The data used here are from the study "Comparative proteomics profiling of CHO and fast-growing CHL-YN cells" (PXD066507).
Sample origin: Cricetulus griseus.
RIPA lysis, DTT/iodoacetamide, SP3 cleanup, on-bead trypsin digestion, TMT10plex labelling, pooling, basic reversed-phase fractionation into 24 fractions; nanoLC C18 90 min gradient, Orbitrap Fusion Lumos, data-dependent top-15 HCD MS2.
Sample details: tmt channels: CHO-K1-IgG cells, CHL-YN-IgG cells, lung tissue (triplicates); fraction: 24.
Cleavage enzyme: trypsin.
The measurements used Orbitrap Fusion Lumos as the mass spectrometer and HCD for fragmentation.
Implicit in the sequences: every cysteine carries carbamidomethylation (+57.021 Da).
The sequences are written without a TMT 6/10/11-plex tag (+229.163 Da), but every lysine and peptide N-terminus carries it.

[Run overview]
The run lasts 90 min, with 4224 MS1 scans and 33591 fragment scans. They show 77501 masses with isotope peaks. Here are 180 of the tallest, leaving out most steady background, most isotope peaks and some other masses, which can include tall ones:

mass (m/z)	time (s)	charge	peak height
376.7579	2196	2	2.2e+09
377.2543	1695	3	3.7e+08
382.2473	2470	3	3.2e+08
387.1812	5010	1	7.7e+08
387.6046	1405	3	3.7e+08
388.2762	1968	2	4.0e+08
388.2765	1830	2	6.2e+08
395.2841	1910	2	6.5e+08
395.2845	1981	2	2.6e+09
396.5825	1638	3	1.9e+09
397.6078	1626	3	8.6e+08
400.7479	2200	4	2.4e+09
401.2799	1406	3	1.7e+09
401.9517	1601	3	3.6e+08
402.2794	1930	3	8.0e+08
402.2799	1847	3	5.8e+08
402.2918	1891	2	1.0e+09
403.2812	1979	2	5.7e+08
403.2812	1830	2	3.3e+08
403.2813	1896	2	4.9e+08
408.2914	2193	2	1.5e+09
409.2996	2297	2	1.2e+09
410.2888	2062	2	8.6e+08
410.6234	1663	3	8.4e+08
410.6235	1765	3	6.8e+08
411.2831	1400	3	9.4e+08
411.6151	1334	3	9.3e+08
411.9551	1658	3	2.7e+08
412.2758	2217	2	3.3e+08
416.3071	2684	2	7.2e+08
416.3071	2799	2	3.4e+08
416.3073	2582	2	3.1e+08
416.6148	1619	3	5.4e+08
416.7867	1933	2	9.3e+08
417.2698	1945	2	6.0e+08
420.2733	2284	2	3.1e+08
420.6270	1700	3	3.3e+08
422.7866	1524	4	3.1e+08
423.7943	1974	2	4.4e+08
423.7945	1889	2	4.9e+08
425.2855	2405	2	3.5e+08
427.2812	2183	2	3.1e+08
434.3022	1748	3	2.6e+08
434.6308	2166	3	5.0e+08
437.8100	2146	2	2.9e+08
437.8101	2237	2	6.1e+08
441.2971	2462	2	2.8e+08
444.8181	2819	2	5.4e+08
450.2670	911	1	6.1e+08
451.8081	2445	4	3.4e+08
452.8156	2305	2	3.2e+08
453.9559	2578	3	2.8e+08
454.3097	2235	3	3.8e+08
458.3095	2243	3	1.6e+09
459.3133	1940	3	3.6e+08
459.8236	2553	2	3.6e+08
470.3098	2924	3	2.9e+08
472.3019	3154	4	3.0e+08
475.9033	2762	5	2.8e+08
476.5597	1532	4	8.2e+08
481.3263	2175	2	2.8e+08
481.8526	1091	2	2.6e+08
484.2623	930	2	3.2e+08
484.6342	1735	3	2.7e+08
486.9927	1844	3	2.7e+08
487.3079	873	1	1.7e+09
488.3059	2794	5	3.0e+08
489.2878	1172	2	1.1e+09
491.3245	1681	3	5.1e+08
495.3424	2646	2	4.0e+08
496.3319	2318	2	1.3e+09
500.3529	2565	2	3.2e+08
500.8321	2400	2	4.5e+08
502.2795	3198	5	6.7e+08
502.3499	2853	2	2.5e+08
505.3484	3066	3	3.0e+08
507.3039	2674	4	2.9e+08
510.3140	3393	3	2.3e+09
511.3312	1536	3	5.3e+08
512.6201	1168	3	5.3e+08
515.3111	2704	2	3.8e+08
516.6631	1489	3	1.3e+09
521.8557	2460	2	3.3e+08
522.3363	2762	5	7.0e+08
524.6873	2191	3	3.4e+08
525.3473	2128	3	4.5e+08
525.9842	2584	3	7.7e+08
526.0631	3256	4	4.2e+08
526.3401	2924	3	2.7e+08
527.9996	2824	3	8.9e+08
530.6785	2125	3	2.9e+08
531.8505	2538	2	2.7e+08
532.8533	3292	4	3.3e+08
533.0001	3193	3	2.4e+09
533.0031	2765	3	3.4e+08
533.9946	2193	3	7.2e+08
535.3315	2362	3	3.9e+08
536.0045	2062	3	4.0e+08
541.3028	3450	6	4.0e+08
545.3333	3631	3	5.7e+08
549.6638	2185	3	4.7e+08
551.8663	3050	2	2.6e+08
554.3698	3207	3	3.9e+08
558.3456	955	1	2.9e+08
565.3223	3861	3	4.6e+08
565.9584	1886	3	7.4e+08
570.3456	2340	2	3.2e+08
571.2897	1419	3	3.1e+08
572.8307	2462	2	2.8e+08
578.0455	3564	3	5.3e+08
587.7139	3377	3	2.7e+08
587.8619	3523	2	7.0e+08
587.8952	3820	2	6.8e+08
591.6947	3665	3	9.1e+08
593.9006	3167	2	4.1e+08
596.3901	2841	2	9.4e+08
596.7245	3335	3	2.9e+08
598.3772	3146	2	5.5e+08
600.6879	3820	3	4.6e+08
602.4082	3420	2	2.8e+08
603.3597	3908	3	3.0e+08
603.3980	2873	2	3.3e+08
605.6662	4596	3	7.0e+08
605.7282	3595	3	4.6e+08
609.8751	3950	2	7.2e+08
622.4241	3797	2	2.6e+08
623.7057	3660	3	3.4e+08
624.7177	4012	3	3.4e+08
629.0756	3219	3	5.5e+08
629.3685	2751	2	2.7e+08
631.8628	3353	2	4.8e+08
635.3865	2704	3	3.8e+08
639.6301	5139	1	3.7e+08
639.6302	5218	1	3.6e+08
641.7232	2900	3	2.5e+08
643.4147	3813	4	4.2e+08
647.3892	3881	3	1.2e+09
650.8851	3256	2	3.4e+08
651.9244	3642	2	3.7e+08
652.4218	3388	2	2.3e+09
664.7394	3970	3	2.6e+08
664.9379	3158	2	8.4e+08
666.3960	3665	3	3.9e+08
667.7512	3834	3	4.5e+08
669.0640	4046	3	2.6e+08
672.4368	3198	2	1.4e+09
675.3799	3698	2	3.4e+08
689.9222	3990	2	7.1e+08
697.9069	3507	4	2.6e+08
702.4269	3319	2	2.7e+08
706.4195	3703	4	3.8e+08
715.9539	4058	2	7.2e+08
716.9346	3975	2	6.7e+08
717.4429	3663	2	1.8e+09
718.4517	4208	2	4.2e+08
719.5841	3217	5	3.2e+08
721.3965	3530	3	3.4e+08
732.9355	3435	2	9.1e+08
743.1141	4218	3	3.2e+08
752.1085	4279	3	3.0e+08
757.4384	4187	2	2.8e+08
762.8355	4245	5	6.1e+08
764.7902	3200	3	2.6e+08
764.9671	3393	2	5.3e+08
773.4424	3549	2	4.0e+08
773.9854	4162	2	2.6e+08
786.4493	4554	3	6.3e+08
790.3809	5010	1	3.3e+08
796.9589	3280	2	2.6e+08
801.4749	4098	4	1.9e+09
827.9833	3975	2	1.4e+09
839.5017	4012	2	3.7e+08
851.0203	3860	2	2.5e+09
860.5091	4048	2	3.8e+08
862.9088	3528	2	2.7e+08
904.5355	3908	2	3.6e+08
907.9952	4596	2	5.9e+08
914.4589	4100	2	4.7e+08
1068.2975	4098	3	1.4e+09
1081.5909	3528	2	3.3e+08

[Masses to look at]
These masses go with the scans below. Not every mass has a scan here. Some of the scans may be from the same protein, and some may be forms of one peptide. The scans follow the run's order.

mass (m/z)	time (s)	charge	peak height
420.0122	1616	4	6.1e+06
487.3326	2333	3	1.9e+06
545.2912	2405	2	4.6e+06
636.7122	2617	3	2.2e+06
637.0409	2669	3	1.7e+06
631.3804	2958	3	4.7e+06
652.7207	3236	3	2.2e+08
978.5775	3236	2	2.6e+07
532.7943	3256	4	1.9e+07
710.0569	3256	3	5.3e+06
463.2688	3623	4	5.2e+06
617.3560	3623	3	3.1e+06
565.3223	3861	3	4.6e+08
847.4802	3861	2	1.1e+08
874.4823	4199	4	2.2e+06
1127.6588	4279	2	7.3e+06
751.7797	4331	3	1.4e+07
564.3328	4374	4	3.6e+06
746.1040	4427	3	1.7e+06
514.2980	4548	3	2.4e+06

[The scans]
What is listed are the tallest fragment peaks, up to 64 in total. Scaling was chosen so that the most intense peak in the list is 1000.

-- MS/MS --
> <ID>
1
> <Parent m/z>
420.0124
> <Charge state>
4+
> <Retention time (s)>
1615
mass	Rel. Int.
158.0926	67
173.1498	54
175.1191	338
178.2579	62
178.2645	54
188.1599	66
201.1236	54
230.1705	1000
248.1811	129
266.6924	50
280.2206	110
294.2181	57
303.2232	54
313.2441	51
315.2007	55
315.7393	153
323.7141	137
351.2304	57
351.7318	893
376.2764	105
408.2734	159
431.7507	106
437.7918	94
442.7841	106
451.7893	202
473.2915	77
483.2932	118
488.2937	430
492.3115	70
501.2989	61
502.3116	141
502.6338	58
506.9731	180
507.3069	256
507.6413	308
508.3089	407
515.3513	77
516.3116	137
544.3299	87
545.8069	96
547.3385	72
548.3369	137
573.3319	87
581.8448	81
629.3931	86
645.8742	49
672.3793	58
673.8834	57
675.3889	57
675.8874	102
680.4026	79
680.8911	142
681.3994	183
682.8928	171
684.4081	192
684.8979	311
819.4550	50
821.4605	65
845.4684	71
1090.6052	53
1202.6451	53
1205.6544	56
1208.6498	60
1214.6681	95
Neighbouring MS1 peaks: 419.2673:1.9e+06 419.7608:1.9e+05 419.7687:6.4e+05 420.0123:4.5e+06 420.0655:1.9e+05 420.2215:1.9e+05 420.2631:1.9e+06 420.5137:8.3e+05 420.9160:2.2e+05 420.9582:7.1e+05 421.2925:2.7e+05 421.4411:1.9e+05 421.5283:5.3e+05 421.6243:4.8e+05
Fragment assignments:
y1: 175.12
y2^2: 266.69
y3^2: 323.71
y5^2: 431.75
y6^2: 488.29
y7: 1090.61
y7^2: 545.81
b1^2: 294.22
b2^2: 351.73
b3^2: 408.27
b4^2: 451.79
b5^2: 516.31
b6^2: 573.33
y1-17: 158.09
y2-17: 515.35
y3-17: 629.39
y3-17^2: 315.20
y5-17: 845.47
b4-18^2: 442.78
b5-18^2: 507.31
tag ion: 230.17
Leading candidate: KDISENKR - very strong, 99%
Source protein: Heat shock cognate 71 kDa protein (HSPA8, P19378)

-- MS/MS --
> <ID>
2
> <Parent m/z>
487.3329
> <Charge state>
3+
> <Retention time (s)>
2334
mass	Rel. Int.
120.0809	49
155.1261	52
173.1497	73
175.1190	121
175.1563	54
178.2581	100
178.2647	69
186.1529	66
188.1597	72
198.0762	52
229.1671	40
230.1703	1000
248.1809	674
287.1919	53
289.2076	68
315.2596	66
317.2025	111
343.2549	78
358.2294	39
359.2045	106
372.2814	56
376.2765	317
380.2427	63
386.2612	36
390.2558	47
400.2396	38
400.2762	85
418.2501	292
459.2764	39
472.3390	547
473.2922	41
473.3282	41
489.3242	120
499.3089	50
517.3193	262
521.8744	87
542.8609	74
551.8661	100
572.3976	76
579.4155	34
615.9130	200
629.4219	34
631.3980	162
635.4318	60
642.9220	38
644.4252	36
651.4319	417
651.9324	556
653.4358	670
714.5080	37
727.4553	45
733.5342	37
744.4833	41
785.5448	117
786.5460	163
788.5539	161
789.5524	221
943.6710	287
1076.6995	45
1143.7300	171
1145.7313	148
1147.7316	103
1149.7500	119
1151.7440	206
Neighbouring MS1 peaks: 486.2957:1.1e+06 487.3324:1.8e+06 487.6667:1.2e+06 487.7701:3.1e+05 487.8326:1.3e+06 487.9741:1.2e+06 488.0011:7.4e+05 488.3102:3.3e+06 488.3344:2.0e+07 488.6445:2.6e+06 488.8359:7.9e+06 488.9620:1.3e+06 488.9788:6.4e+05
Fragment assignments:
y1: 376.28
y2: 733.53
y4: 943.67
y4^2: 472.34
y5^2: 521.87
y6^2: 572.40
b1: 317.20
b2: 418.25
b3: 517.32
b5: 727.46
b6^2: 542.86
b2-18: 400.24
b3-18: 499.31
a1: 289.21
a2: 390.26
a3: 489.32
tag ion: 230.17
Leading candidate: STVPLKK - very strong, 99%
Source protein: Maspardin (Spg21, G3HUZ3)

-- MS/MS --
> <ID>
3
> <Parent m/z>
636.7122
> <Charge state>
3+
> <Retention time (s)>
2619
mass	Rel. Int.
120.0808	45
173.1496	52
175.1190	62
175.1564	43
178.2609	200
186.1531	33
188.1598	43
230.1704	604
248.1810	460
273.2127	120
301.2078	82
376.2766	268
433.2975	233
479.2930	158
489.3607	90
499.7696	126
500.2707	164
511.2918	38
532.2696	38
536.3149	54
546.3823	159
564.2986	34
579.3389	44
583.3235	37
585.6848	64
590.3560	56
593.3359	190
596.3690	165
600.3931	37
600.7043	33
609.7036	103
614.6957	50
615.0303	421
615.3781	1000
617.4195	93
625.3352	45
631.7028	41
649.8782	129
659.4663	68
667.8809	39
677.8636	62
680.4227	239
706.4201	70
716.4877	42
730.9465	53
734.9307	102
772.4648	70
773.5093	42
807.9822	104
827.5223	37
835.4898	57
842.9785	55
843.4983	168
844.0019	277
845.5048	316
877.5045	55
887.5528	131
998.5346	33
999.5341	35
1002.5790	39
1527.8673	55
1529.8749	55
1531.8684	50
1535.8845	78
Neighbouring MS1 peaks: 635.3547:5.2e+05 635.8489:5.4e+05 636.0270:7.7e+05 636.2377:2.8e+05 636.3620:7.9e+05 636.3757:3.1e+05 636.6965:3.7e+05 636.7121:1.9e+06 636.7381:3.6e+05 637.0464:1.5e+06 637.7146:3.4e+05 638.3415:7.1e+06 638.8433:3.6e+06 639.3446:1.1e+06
Fragment assignments:
y1: 376.28
y2: 433.30
y3: 546.38
y4: 659.47
y5: 773.51
y6: 887.55
y7: 1002.58
y8^2: 680.42
y9^2: 730.95
b1: 301.21
b5^2: 511.29
b7^2: 625.34
a1: 273.21
precursor-64^3: 615.38
tag ion: 230.17
Leading candidate: AM[+15.9949]TKDNNLLGK - very strong, 99%
Source protein: Heat shock cognate 71 kDa protein (HSPA8, P19378)

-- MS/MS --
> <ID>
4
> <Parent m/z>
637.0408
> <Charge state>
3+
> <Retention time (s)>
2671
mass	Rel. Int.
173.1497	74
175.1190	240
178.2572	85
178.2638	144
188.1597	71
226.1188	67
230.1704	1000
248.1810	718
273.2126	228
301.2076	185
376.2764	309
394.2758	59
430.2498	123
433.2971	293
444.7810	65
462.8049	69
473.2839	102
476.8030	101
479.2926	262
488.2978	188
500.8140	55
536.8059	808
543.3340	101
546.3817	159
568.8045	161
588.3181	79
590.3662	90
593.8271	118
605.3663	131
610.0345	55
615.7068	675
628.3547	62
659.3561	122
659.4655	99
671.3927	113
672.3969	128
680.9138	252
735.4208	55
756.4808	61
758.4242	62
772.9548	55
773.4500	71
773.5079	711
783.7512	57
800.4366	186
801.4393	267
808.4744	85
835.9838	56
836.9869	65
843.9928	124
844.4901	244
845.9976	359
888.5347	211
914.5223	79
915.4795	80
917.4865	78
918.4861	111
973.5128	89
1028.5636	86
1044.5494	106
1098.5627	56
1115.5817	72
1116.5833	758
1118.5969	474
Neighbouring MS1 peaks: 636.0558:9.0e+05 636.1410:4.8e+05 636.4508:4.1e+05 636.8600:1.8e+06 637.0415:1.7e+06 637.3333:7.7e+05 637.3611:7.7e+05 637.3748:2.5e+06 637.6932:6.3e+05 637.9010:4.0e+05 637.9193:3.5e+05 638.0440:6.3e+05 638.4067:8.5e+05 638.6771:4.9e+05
Against scan 3, the neutral mass is about 0.99 Da heavier. Shared peaks include that scan's b1, y1, y2, y3, y4 and y5. Shifted by that mass, divided by the ion's charge: scan 3's y6 to 888.53, y8^2 to 680.91.
Fragment assignments:
y1: 376.28
y2: 433.30
y3: 546.38
y4: 659.47
y5: 773.51
y6: 888.53
y8^2: 680.91
b1: 301.21
b6^2: 568.80
y5-17: 756.48
y8-17^2: 672.40
b6-18: 1118.60
a1: 273.21
precursor-64^3: 615.71
int(KDN[+0.9840]): 588.32
tag ion: 230.17
Leading candidate: AM[+15.9949]TKDN[+0.9840]NLLGK - very strong, 99%
Source protein: Heat shock cognate 71 kDa protein (HSPA8, P19378)

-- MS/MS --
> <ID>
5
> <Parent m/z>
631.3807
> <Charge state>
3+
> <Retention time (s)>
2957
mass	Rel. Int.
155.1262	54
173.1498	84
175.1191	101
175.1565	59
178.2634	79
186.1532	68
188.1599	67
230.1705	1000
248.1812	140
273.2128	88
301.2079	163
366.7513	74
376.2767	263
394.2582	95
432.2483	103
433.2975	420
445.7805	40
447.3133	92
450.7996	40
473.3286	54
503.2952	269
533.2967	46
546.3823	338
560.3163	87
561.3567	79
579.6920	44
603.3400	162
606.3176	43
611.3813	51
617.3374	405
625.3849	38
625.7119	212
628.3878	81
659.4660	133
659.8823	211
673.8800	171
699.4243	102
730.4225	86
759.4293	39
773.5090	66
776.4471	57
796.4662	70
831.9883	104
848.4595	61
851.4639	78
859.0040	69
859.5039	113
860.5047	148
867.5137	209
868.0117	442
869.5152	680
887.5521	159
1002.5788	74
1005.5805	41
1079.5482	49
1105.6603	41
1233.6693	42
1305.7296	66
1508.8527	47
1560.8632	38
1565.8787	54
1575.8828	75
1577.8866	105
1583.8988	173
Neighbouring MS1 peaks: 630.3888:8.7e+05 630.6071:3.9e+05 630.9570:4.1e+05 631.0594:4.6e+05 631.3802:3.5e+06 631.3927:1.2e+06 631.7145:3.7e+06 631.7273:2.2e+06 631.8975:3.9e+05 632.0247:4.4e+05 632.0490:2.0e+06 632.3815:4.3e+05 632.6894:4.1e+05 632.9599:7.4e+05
Against scan 3, this peptide measures about 15.99 Da lighter. Recurring here: that scan's b1, y1, y2, y3, y4, y5, y6 and y7. Shifted by that mass, divided by the ion's charge: that scan's b5^2 to 503.30, b7^2 to 617.34.
Fragment assignments:
y1: 376.28
y2: 433.30
y3: 546.38
y4: 659.47
y5: 773.51
y6: 887.55
y7: 1002.58
y10^2: 796.47
b1: 301.21
b2: 432.25
b3: 533.30
b4^2: 445.78
b5: 1005.58
b5^2: 503.30
b6^2: 560.32
b7: 1233.67
b7^2: 617.34
b8^2: 673.88
b9^2: 730.42
a1: 273.21
tag ion: 230.17
Leading candidate: AMTKDNNLLGK - very strong, 99%
Source protein: Heat shock cognate 71 kDa protein (HSPA8, P19378)

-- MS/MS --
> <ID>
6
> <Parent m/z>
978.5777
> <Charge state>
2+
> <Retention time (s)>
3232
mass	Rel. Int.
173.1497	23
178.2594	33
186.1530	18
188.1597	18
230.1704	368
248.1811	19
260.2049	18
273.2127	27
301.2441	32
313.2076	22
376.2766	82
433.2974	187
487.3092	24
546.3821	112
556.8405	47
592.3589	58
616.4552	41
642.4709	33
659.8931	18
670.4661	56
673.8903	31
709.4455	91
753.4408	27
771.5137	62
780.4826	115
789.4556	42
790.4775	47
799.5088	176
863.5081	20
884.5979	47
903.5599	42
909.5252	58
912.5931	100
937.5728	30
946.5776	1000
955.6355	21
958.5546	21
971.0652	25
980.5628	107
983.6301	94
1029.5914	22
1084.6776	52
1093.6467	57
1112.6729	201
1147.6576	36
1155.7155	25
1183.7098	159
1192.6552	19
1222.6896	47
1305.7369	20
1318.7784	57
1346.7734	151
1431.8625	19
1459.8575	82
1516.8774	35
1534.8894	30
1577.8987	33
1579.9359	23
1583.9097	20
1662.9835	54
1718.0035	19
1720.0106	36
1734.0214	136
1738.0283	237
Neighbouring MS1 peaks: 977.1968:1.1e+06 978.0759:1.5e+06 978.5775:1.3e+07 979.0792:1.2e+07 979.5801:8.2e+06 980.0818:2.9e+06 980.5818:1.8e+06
Fragment assignments:
y1: 376.28
y2: 433.30
y3: 546.38
y4: 709.45
y5: 780.48
y6: 909.53
y7: 980.56
y8: 1093.65
y9: 1222.69
y10: 1579.94
y10^2: 790.48
b3: 863.51
b2-64: 670.47
b3-64: 799.51
b4-64: 912.59
b5-64: 983.63
b6-64: 1112.67
b7-64: 1183.71
b8-64: 1346.77
b9-64: 1459.86
b10-64: 1516.88
precursor-64^2: 946.58
tag ion: 230.17
Leading candidate: M[+15.9949]KEIAEAYLGK - very strong, 99%
Source protein: Heat shock cognate 71 kDa protein (HSPA8, P19378)

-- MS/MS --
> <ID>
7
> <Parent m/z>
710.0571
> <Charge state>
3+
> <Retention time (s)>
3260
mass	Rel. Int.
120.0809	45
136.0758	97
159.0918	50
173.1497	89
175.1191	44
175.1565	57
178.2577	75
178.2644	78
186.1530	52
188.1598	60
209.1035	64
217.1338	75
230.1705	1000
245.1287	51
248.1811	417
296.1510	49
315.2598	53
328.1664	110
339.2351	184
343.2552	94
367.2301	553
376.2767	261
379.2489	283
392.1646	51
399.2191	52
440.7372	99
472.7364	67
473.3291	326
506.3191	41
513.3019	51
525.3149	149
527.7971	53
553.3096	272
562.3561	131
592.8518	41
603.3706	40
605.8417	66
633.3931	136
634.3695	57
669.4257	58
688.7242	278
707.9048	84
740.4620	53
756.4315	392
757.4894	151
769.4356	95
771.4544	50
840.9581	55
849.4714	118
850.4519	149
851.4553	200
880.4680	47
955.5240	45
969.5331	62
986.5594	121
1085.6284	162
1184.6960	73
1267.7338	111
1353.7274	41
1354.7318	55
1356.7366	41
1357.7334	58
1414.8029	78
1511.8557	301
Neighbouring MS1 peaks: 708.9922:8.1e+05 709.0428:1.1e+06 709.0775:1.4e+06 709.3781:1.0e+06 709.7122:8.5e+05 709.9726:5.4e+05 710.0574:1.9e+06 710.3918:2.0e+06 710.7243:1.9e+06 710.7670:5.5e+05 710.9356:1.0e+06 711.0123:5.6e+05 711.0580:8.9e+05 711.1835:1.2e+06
Fragment assignments:
y1: 376.28
y2: 473.33
y5: 757.49
y5^2: 379.25
y7: 986.56
y8: 1085.63
y9: 1184.70
y9^2: 592.85
b1: 367.23
b2: 553.31
b4^2: 399.22
b5^2: 472.74
y4-17: 669.43
y5-17: 740.46
y7-17: 969.53
y10-64: 1267.73
y11-64: 1414.80
y12-64: 1511.86
b5-64: 880.47
a1: 339.24
a2: 525.31
precursor-64^3: 688.72
int(PFM[+15.9949]): 392.16
Imm-F: 120.08
Imm-W: 159.09
tag ion: 230.17
Leading candidate: HWPFM[+15.9949]VVNDAGRPK - very strong, 99%
Source protein: Heat shock cognate 71 kDa protein (HSPA8, P19378)

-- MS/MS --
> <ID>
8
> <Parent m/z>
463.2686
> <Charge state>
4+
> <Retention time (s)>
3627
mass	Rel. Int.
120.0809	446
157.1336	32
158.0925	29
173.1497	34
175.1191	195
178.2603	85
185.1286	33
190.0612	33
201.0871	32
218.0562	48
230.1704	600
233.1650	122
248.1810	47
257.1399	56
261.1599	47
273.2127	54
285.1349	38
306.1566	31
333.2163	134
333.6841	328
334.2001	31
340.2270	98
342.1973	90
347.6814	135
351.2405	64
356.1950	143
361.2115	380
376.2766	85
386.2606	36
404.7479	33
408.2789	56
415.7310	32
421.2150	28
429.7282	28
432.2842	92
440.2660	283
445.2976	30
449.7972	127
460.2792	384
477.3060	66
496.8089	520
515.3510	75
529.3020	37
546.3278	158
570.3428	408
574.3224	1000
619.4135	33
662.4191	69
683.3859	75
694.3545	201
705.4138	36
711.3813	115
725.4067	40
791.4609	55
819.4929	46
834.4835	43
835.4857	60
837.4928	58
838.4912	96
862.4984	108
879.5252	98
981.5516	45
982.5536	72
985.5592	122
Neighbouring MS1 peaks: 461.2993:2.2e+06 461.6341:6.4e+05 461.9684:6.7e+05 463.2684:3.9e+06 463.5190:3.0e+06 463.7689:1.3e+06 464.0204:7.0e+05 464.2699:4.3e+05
Fragment assignments:
y1: 175.12
y3^2: 340.23
y4^2: 404.75
y5: 879.53
y5^2: 440.27
y6^2: 496.81
y7^2: 570.34
b1: 361.21
b2: 460.28
b3: 574.32
b4: 711.38
b4^2: 356.20
b5^2: 429.73
y1-17: 158.09
y2-17: 515.35
y3-17: 662.42
y4-17: 791.46
y5-17: 862.50
b4-17: 694.35
b4-17^2: 347.68
b5-17^2: 421.22
a1: 333.22
a2: 432.28
a3: 546.33
a4: 683.39
int(IA-28): 157.13
int(IA): 185.13
int(AE): 201.09
int(FI-28): 233.17
int(HF-28): 257.14
int(FI): 261.16
int(HF): 285.13
int(AEFK): 705.41
Imm-F: 120.08
tag ion: 230.17
Leading candidate: MVNHFIAEFKR - very strong, 99%
Source protein: Heat shock cognate 71 kDa protein (HSPA8, P19378)

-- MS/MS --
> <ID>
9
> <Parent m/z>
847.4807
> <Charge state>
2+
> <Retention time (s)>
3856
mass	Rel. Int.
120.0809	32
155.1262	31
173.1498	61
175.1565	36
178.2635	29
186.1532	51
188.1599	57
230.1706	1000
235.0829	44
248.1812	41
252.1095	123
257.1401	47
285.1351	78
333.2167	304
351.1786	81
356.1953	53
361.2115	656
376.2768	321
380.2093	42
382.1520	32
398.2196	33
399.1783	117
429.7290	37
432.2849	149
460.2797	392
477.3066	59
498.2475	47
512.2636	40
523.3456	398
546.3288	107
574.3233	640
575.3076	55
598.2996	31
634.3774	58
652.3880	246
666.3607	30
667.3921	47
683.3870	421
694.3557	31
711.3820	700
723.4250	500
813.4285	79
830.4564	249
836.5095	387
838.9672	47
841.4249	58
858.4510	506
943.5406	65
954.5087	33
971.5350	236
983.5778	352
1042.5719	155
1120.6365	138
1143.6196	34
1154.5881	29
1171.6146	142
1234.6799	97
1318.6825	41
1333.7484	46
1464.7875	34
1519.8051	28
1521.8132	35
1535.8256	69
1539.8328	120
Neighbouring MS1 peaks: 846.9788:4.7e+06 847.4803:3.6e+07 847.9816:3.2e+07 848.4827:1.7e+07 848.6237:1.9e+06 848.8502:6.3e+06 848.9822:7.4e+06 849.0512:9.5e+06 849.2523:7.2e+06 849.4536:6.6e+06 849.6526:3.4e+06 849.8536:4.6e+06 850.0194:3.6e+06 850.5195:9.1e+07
Compared with scan 8, this peptide measures about 156.10 Da lighter. Recurring here: that scan's b1, b2, b3, b4 and b5^2. Moved by the same mass: that scan's y5 to 723.43 (y4 here).
Fragment assignments:
y1: 376.28
y2: 523.35
y3: 652.39
y4: 723.43
y5: 836.51
y6: 983.58
y7: 1120.64
y8: 1234.68
y9: 1333.75
b1: 361.21
b2: 460.28
b3: 574.32
b4: 711.38
b5: 858.45
b5^2: 429.73
b6: 971.54
b7: 1042.57
b8: 1171.61
b9: 1318.68
y3-18: 634.38
b4-17: 694.36
b5-17: 841.42
b6-17: 954.51
b8-17: 1154.59
a1: 333.22
a2: 432.28
a3: 546.33
a4: 683.39
a5: 830.46
a6: 943.54
a8: 1143.62
precursor-17^2: 838.97
int(NH): 252.11
int(HF-28): 257.14
int(HF): 285.14
int(VNH): 351.18
int(HFI): 398.22
int(NHF): 399.18
int(VNHF): 498.25
int(NHFI): 512.26
Imm-F: 120.08
tag ion: 230.17
Leading candidate: MVNHFIAEFK - very strong, 99%
Source protein: Heat shock cognate 71 kDa protein (HSPA8, P19378)

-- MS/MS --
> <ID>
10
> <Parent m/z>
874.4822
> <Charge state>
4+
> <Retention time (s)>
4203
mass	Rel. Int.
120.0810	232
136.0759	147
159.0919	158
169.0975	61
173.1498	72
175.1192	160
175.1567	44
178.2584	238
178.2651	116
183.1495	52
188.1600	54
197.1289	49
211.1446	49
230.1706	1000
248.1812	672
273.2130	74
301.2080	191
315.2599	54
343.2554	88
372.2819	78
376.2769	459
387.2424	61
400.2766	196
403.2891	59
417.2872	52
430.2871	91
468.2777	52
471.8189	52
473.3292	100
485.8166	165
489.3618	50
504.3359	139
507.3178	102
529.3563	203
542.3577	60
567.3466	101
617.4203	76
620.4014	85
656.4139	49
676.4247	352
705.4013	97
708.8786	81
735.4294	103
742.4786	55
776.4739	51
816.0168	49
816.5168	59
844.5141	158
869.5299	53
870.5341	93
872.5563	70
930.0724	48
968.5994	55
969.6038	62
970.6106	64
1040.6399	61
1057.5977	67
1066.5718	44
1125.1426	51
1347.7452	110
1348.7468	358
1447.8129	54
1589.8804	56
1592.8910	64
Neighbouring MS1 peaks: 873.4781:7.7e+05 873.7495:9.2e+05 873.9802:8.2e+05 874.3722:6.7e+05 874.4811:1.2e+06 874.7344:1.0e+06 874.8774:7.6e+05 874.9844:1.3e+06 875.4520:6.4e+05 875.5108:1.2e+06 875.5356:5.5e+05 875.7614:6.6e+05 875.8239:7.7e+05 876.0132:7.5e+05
Fragment assignments: -
Leading candidate: unidentified

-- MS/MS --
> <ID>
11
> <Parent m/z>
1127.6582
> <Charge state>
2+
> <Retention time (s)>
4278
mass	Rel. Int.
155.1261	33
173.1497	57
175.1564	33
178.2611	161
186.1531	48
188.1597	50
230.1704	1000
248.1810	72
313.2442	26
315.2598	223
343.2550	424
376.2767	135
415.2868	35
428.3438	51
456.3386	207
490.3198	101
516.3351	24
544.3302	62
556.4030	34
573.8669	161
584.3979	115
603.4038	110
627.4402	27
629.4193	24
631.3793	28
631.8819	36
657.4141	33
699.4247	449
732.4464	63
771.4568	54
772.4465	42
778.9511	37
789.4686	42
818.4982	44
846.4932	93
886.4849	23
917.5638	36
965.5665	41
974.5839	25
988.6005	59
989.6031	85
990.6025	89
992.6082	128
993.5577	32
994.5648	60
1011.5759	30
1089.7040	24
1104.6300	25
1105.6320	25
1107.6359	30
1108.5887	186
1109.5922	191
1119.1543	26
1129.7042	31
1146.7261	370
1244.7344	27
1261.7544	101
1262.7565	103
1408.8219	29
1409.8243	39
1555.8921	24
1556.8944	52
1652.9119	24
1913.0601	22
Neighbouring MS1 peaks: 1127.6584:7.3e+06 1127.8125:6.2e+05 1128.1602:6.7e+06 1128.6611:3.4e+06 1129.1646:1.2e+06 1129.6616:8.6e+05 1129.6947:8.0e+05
Fragment assignments:
y1: 376.28
y2: 490.32
y3: 603.40
y4: 732.45
y5: 1089.70
y6: 1146.73
y6^2: 573.87
y7: 1261.75
y7^2: 631.38
y8: 1408.82
y9: 1555.89
b1: 343.26
b2: 456.34
b3: 584.40
b4: 699.42
b5: 846.49
b6: 993.56
b7: 1108.59
y6-17: 1129.70
y7-17: 1244.73
y10-18: 1652.91
a1: 315.26
a2: 428.34
a3: 556.40
a5: 818.50
a6: 965.57
precursor-17^2: 1119.15
int(GK): 415.29
int(GKE): 544.33
int(GKEL): 657.41
tag ion: 230.17
y7^2+i: 631.88
b7+i: 1109.59
y7+i: 1262.76
y8+i: 1409.82
Leading candidate: LLQDFFN[+0.9840]GKELNK - weak, 50%; else ILQDFFN[+0.9840]GKELNK - weak, 50%
Source protein: Heat shock cognate 71 kDa protein (HSPA8, P19378)

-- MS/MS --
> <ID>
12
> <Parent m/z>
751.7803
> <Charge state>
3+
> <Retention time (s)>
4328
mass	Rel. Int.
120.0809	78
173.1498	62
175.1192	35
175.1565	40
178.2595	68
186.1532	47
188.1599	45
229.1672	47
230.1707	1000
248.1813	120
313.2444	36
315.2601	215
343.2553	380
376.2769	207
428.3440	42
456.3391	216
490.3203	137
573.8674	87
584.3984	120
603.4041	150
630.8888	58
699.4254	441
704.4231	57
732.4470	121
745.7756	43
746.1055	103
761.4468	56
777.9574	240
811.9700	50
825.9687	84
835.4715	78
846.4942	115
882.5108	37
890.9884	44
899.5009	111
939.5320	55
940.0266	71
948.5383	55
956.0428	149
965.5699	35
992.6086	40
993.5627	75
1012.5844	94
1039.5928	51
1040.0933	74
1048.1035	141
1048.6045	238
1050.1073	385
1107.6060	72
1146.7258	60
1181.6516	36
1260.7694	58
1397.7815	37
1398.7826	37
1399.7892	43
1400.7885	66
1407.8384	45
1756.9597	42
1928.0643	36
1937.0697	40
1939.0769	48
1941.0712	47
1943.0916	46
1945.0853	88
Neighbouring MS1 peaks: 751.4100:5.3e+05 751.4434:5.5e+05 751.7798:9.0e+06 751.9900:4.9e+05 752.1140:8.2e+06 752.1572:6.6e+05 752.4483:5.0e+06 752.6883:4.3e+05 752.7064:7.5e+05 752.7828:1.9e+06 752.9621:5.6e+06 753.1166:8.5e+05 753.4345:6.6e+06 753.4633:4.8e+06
Fragment assignments:
y1: 376.28
y2: 490.32
y3: 603.40
y4: 732.45
y6: 1146.73
y6^2: 573.87
y7: 1260.77
y7^2: 630.89
y8: 1407.84
y8^2: 704.42
y9^2: 777.96
y10^2: 835.47
y11^2: 899.50
y12^2: 956.04
b1: 343.26
b2: 456.34
b3: 584.40
b4: 699.43
b5: 846.49
b6: 993.56
b7: 1107.61
b9^2: 761.45
b10^2: 825.97
b11^2: 882.51
b12^2: 939.53
y11-17^2: 890.99
a1: 315.26
a2: 428.34
a6: 965.57
precursor-18^3: 745.78
precursor-17^3: 746.11
Imm-F: 120.08
tag ion: 230.17
b12^2+i: 940.03
Leading candidate: LLQDFFNGKELNK - weak, 50%; else ILQDFFNGKELNK - weak, 50%
Source protein: Heat shock cognate 71 kDa protein (HSPA8, P19378)

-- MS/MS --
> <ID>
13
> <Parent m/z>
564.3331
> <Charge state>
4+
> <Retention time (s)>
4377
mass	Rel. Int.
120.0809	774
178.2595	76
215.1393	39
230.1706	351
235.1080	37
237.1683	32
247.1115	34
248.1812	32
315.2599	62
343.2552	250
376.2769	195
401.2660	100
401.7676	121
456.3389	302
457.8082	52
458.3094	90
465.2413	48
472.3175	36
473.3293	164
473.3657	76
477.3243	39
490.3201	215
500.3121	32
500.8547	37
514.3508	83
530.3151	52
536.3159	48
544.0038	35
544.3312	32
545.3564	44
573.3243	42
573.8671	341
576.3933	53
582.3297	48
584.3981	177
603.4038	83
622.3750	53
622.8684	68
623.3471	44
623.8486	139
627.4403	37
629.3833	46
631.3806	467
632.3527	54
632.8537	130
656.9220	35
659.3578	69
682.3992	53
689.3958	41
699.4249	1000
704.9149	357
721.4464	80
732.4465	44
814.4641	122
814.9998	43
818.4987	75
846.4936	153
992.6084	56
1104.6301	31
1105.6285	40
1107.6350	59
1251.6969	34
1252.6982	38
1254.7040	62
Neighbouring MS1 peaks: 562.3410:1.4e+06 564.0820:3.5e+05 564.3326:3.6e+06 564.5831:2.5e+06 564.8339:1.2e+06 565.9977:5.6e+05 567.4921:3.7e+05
Fragment assignments:
y1: 376.28
y2: 490.32
y3: 603.40
y4: 732.45
y5^2: 545.36
y6^2: 573.87
y7^2: 631.38
y8^2: 704.91
b1: 343.26
b2: 456.34
b3: 584.40
b4: 699.42
b5: 846.49
y7-18^2: 622.38
y7-17^2: 622.87
b4-17: 682.40
a1: 315.26
a5: 818.50
int(N[+0.9840]GK): 530.32
int(GKE): 544.33
int(N[+0.9840]GKE): 659.36
Imm-F: 120.08
tag ion: 230.17
Leading candidate: LLQDFFN[+0.9840]GKELNK - weak, 50%; else ILQDFFN[+0.9840]GKELNK - weak, 50%
Source protein: Heat shock cognate 71 kDa protein (HSPA8, P19378)

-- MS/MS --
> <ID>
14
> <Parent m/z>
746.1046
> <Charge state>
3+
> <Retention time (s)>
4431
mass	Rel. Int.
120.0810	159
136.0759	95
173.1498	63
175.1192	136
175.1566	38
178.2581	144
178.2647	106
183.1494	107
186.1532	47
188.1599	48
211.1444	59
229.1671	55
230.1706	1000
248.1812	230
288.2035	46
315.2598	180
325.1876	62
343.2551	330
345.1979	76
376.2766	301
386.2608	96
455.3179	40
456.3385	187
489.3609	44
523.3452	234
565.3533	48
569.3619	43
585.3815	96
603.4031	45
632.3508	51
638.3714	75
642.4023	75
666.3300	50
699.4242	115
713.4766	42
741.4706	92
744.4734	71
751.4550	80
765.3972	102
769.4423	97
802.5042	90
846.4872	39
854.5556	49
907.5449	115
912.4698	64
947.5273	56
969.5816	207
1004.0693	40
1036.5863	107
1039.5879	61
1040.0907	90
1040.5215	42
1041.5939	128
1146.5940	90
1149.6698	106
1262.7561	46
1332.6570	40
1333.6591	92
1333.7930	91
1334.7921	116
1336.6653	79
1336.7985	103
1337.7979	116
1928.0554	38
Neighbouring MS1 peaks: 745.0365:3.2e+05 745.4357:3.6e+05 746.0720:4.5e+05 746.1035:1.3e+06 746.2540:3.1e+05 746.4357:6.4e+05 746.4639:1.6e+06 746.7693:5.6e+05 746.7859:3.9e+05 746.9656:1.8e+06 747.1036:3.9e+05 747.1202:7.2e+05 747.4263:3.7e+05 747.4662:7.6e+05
Fragment assignments:
y1: 376.28
y3: 603.40
y9^2: 769.44
y12^2: 947.53
b1: 343.26
b2: 456.34
b4: 699.42
b5: 846.49
y6-17^2: 565.35
a1: 315.26
Imm-F: 120.08
tag ion: 230.17
Leading candidate: LLQDFFN[-17.0265]GKELNK - very weak, 25%; else ILQDFFN[-17.0265]GKELNK - very weak, 25%; else LLQDFFNGKELN[-17.0265]K - very weak, 5%
Source protein: Heat shock cognate 71 kDa protein (HSPA8, P19378), if the peptide is right

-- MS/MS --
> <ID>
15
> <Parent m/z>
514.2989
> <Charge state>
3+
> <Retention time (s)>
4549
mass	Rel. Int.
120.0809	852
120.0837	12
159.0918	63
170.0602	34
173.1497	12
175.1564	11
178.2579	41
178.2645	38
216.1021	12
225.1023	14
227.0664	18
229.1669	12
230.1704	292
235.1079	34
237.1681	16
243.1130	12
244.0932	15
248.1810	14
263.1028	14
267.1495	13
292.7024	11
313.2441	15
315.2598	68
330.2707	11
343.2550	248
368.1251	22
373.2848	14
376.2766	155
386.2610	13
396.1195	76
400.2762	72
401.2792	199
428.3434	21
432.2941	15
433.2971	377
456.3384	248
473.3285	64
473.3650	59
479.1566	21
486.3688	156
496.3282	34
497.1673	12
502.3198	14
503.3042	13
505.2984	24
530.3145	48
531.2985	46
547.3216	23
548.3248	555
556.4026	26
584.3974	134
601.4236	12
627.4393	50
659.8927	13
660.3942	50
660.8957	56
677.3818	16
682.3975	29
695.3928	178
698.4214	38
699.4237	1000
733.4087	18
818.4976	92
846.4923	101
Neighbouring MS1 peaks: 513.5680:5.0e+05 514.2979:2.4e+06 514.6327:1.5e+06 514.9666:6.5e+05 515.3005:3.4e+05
Fragment assignments:
y1: 376.28
y2: 433.30
y3: 548.32
y4: 695.39
b1: 343.26
b2: 456.34
b3: 584.40
b4: 699.42
b5: 846.49
y3-18: 530.31
y3-17: 531.30
y4-18: 677.38
b4-17: 682.40
a1: 315.26
a2: 428.34
a3: 556.40
a5: 818.50
int(DF-28): 235.11
int(QD): 244.09
int(DF): 263.10
Imm-F: 120.08
tag ion: 230.17
Leading candidate: LLQDFFN[+0.9840]GK - weak, 50%; else ILQDFFN[+0.9840]GK - weak, 50%
Source protein: Heat shock cognate 71 kDa protein (HSPA8, P19378)

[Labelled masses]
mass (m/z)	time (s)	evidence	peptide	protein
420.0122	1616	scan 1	KDISENKR	HSPA8
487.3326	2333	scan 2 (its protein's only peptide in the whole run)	STVPLKK	Spg21 (rests on one peptide)
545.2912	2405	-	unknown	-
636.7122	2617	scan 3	AM[+15.9949]TKDNNLLGK	HSPA8
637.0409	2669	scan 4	AM[+15.9949]TKDN[+0.9840]NLLGK	HSPA8
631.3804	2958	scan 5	AMTKDNNLLGK	HSPA8
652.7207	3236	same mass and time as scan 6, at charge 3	M[+15.9949]KEIAEAYLGK	HSPA8
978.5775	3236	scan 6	M[+15.9949]KEIAEAYLGK	HSPA8
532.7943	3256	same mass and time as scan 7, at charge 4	HWPFM[+15.9949]VVNDAGRPK	HSPA8
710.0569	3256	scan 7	HWPFM[+15.9949]VVNDAGRPK	HSPA8
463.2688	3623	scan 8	MVNHFIAEFKR	HSPA8
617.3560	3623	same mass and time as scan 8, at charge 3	MVNHFIAEFKR	HSPA8
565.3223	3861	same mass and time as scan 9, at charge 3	MVNHFIAEFK	HSPA8
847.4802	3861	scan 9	MVNHFIAEFK	HSPA8
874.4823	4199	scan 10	unknown	-
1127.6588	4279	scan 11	LLQDFFN[+0.9840]GKELNK (I or L uncertain)	HSPA8
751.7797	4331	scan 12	LLQDFFNGKELNK (I or L uncertain)	HSPA8
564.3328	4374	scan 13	LLQDFFN[+0.9840]GKELNK (I or L uncertain)	HSPA8
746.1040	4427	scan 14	LLQDFFN[-17.0265]GKELNK (only a guess)	HSPA8, if the peptide is right
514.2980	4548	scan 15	LLQDFFN[+0.9840]GK (I or L uncertain)	HSPA8

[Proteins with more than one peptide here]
- Scans 1, 3, 4, 5, 6, 7, 8, 9, 11, 12, 13 and 15: 8 peptides of Heat shock cognate 71 kDa protein (HSPA8, P19378). These scans cover residues 89-102, 127-137, 237-247, 251-258, 349-361 and 448-458 of its 646 residues. Scan 14 may belong here too.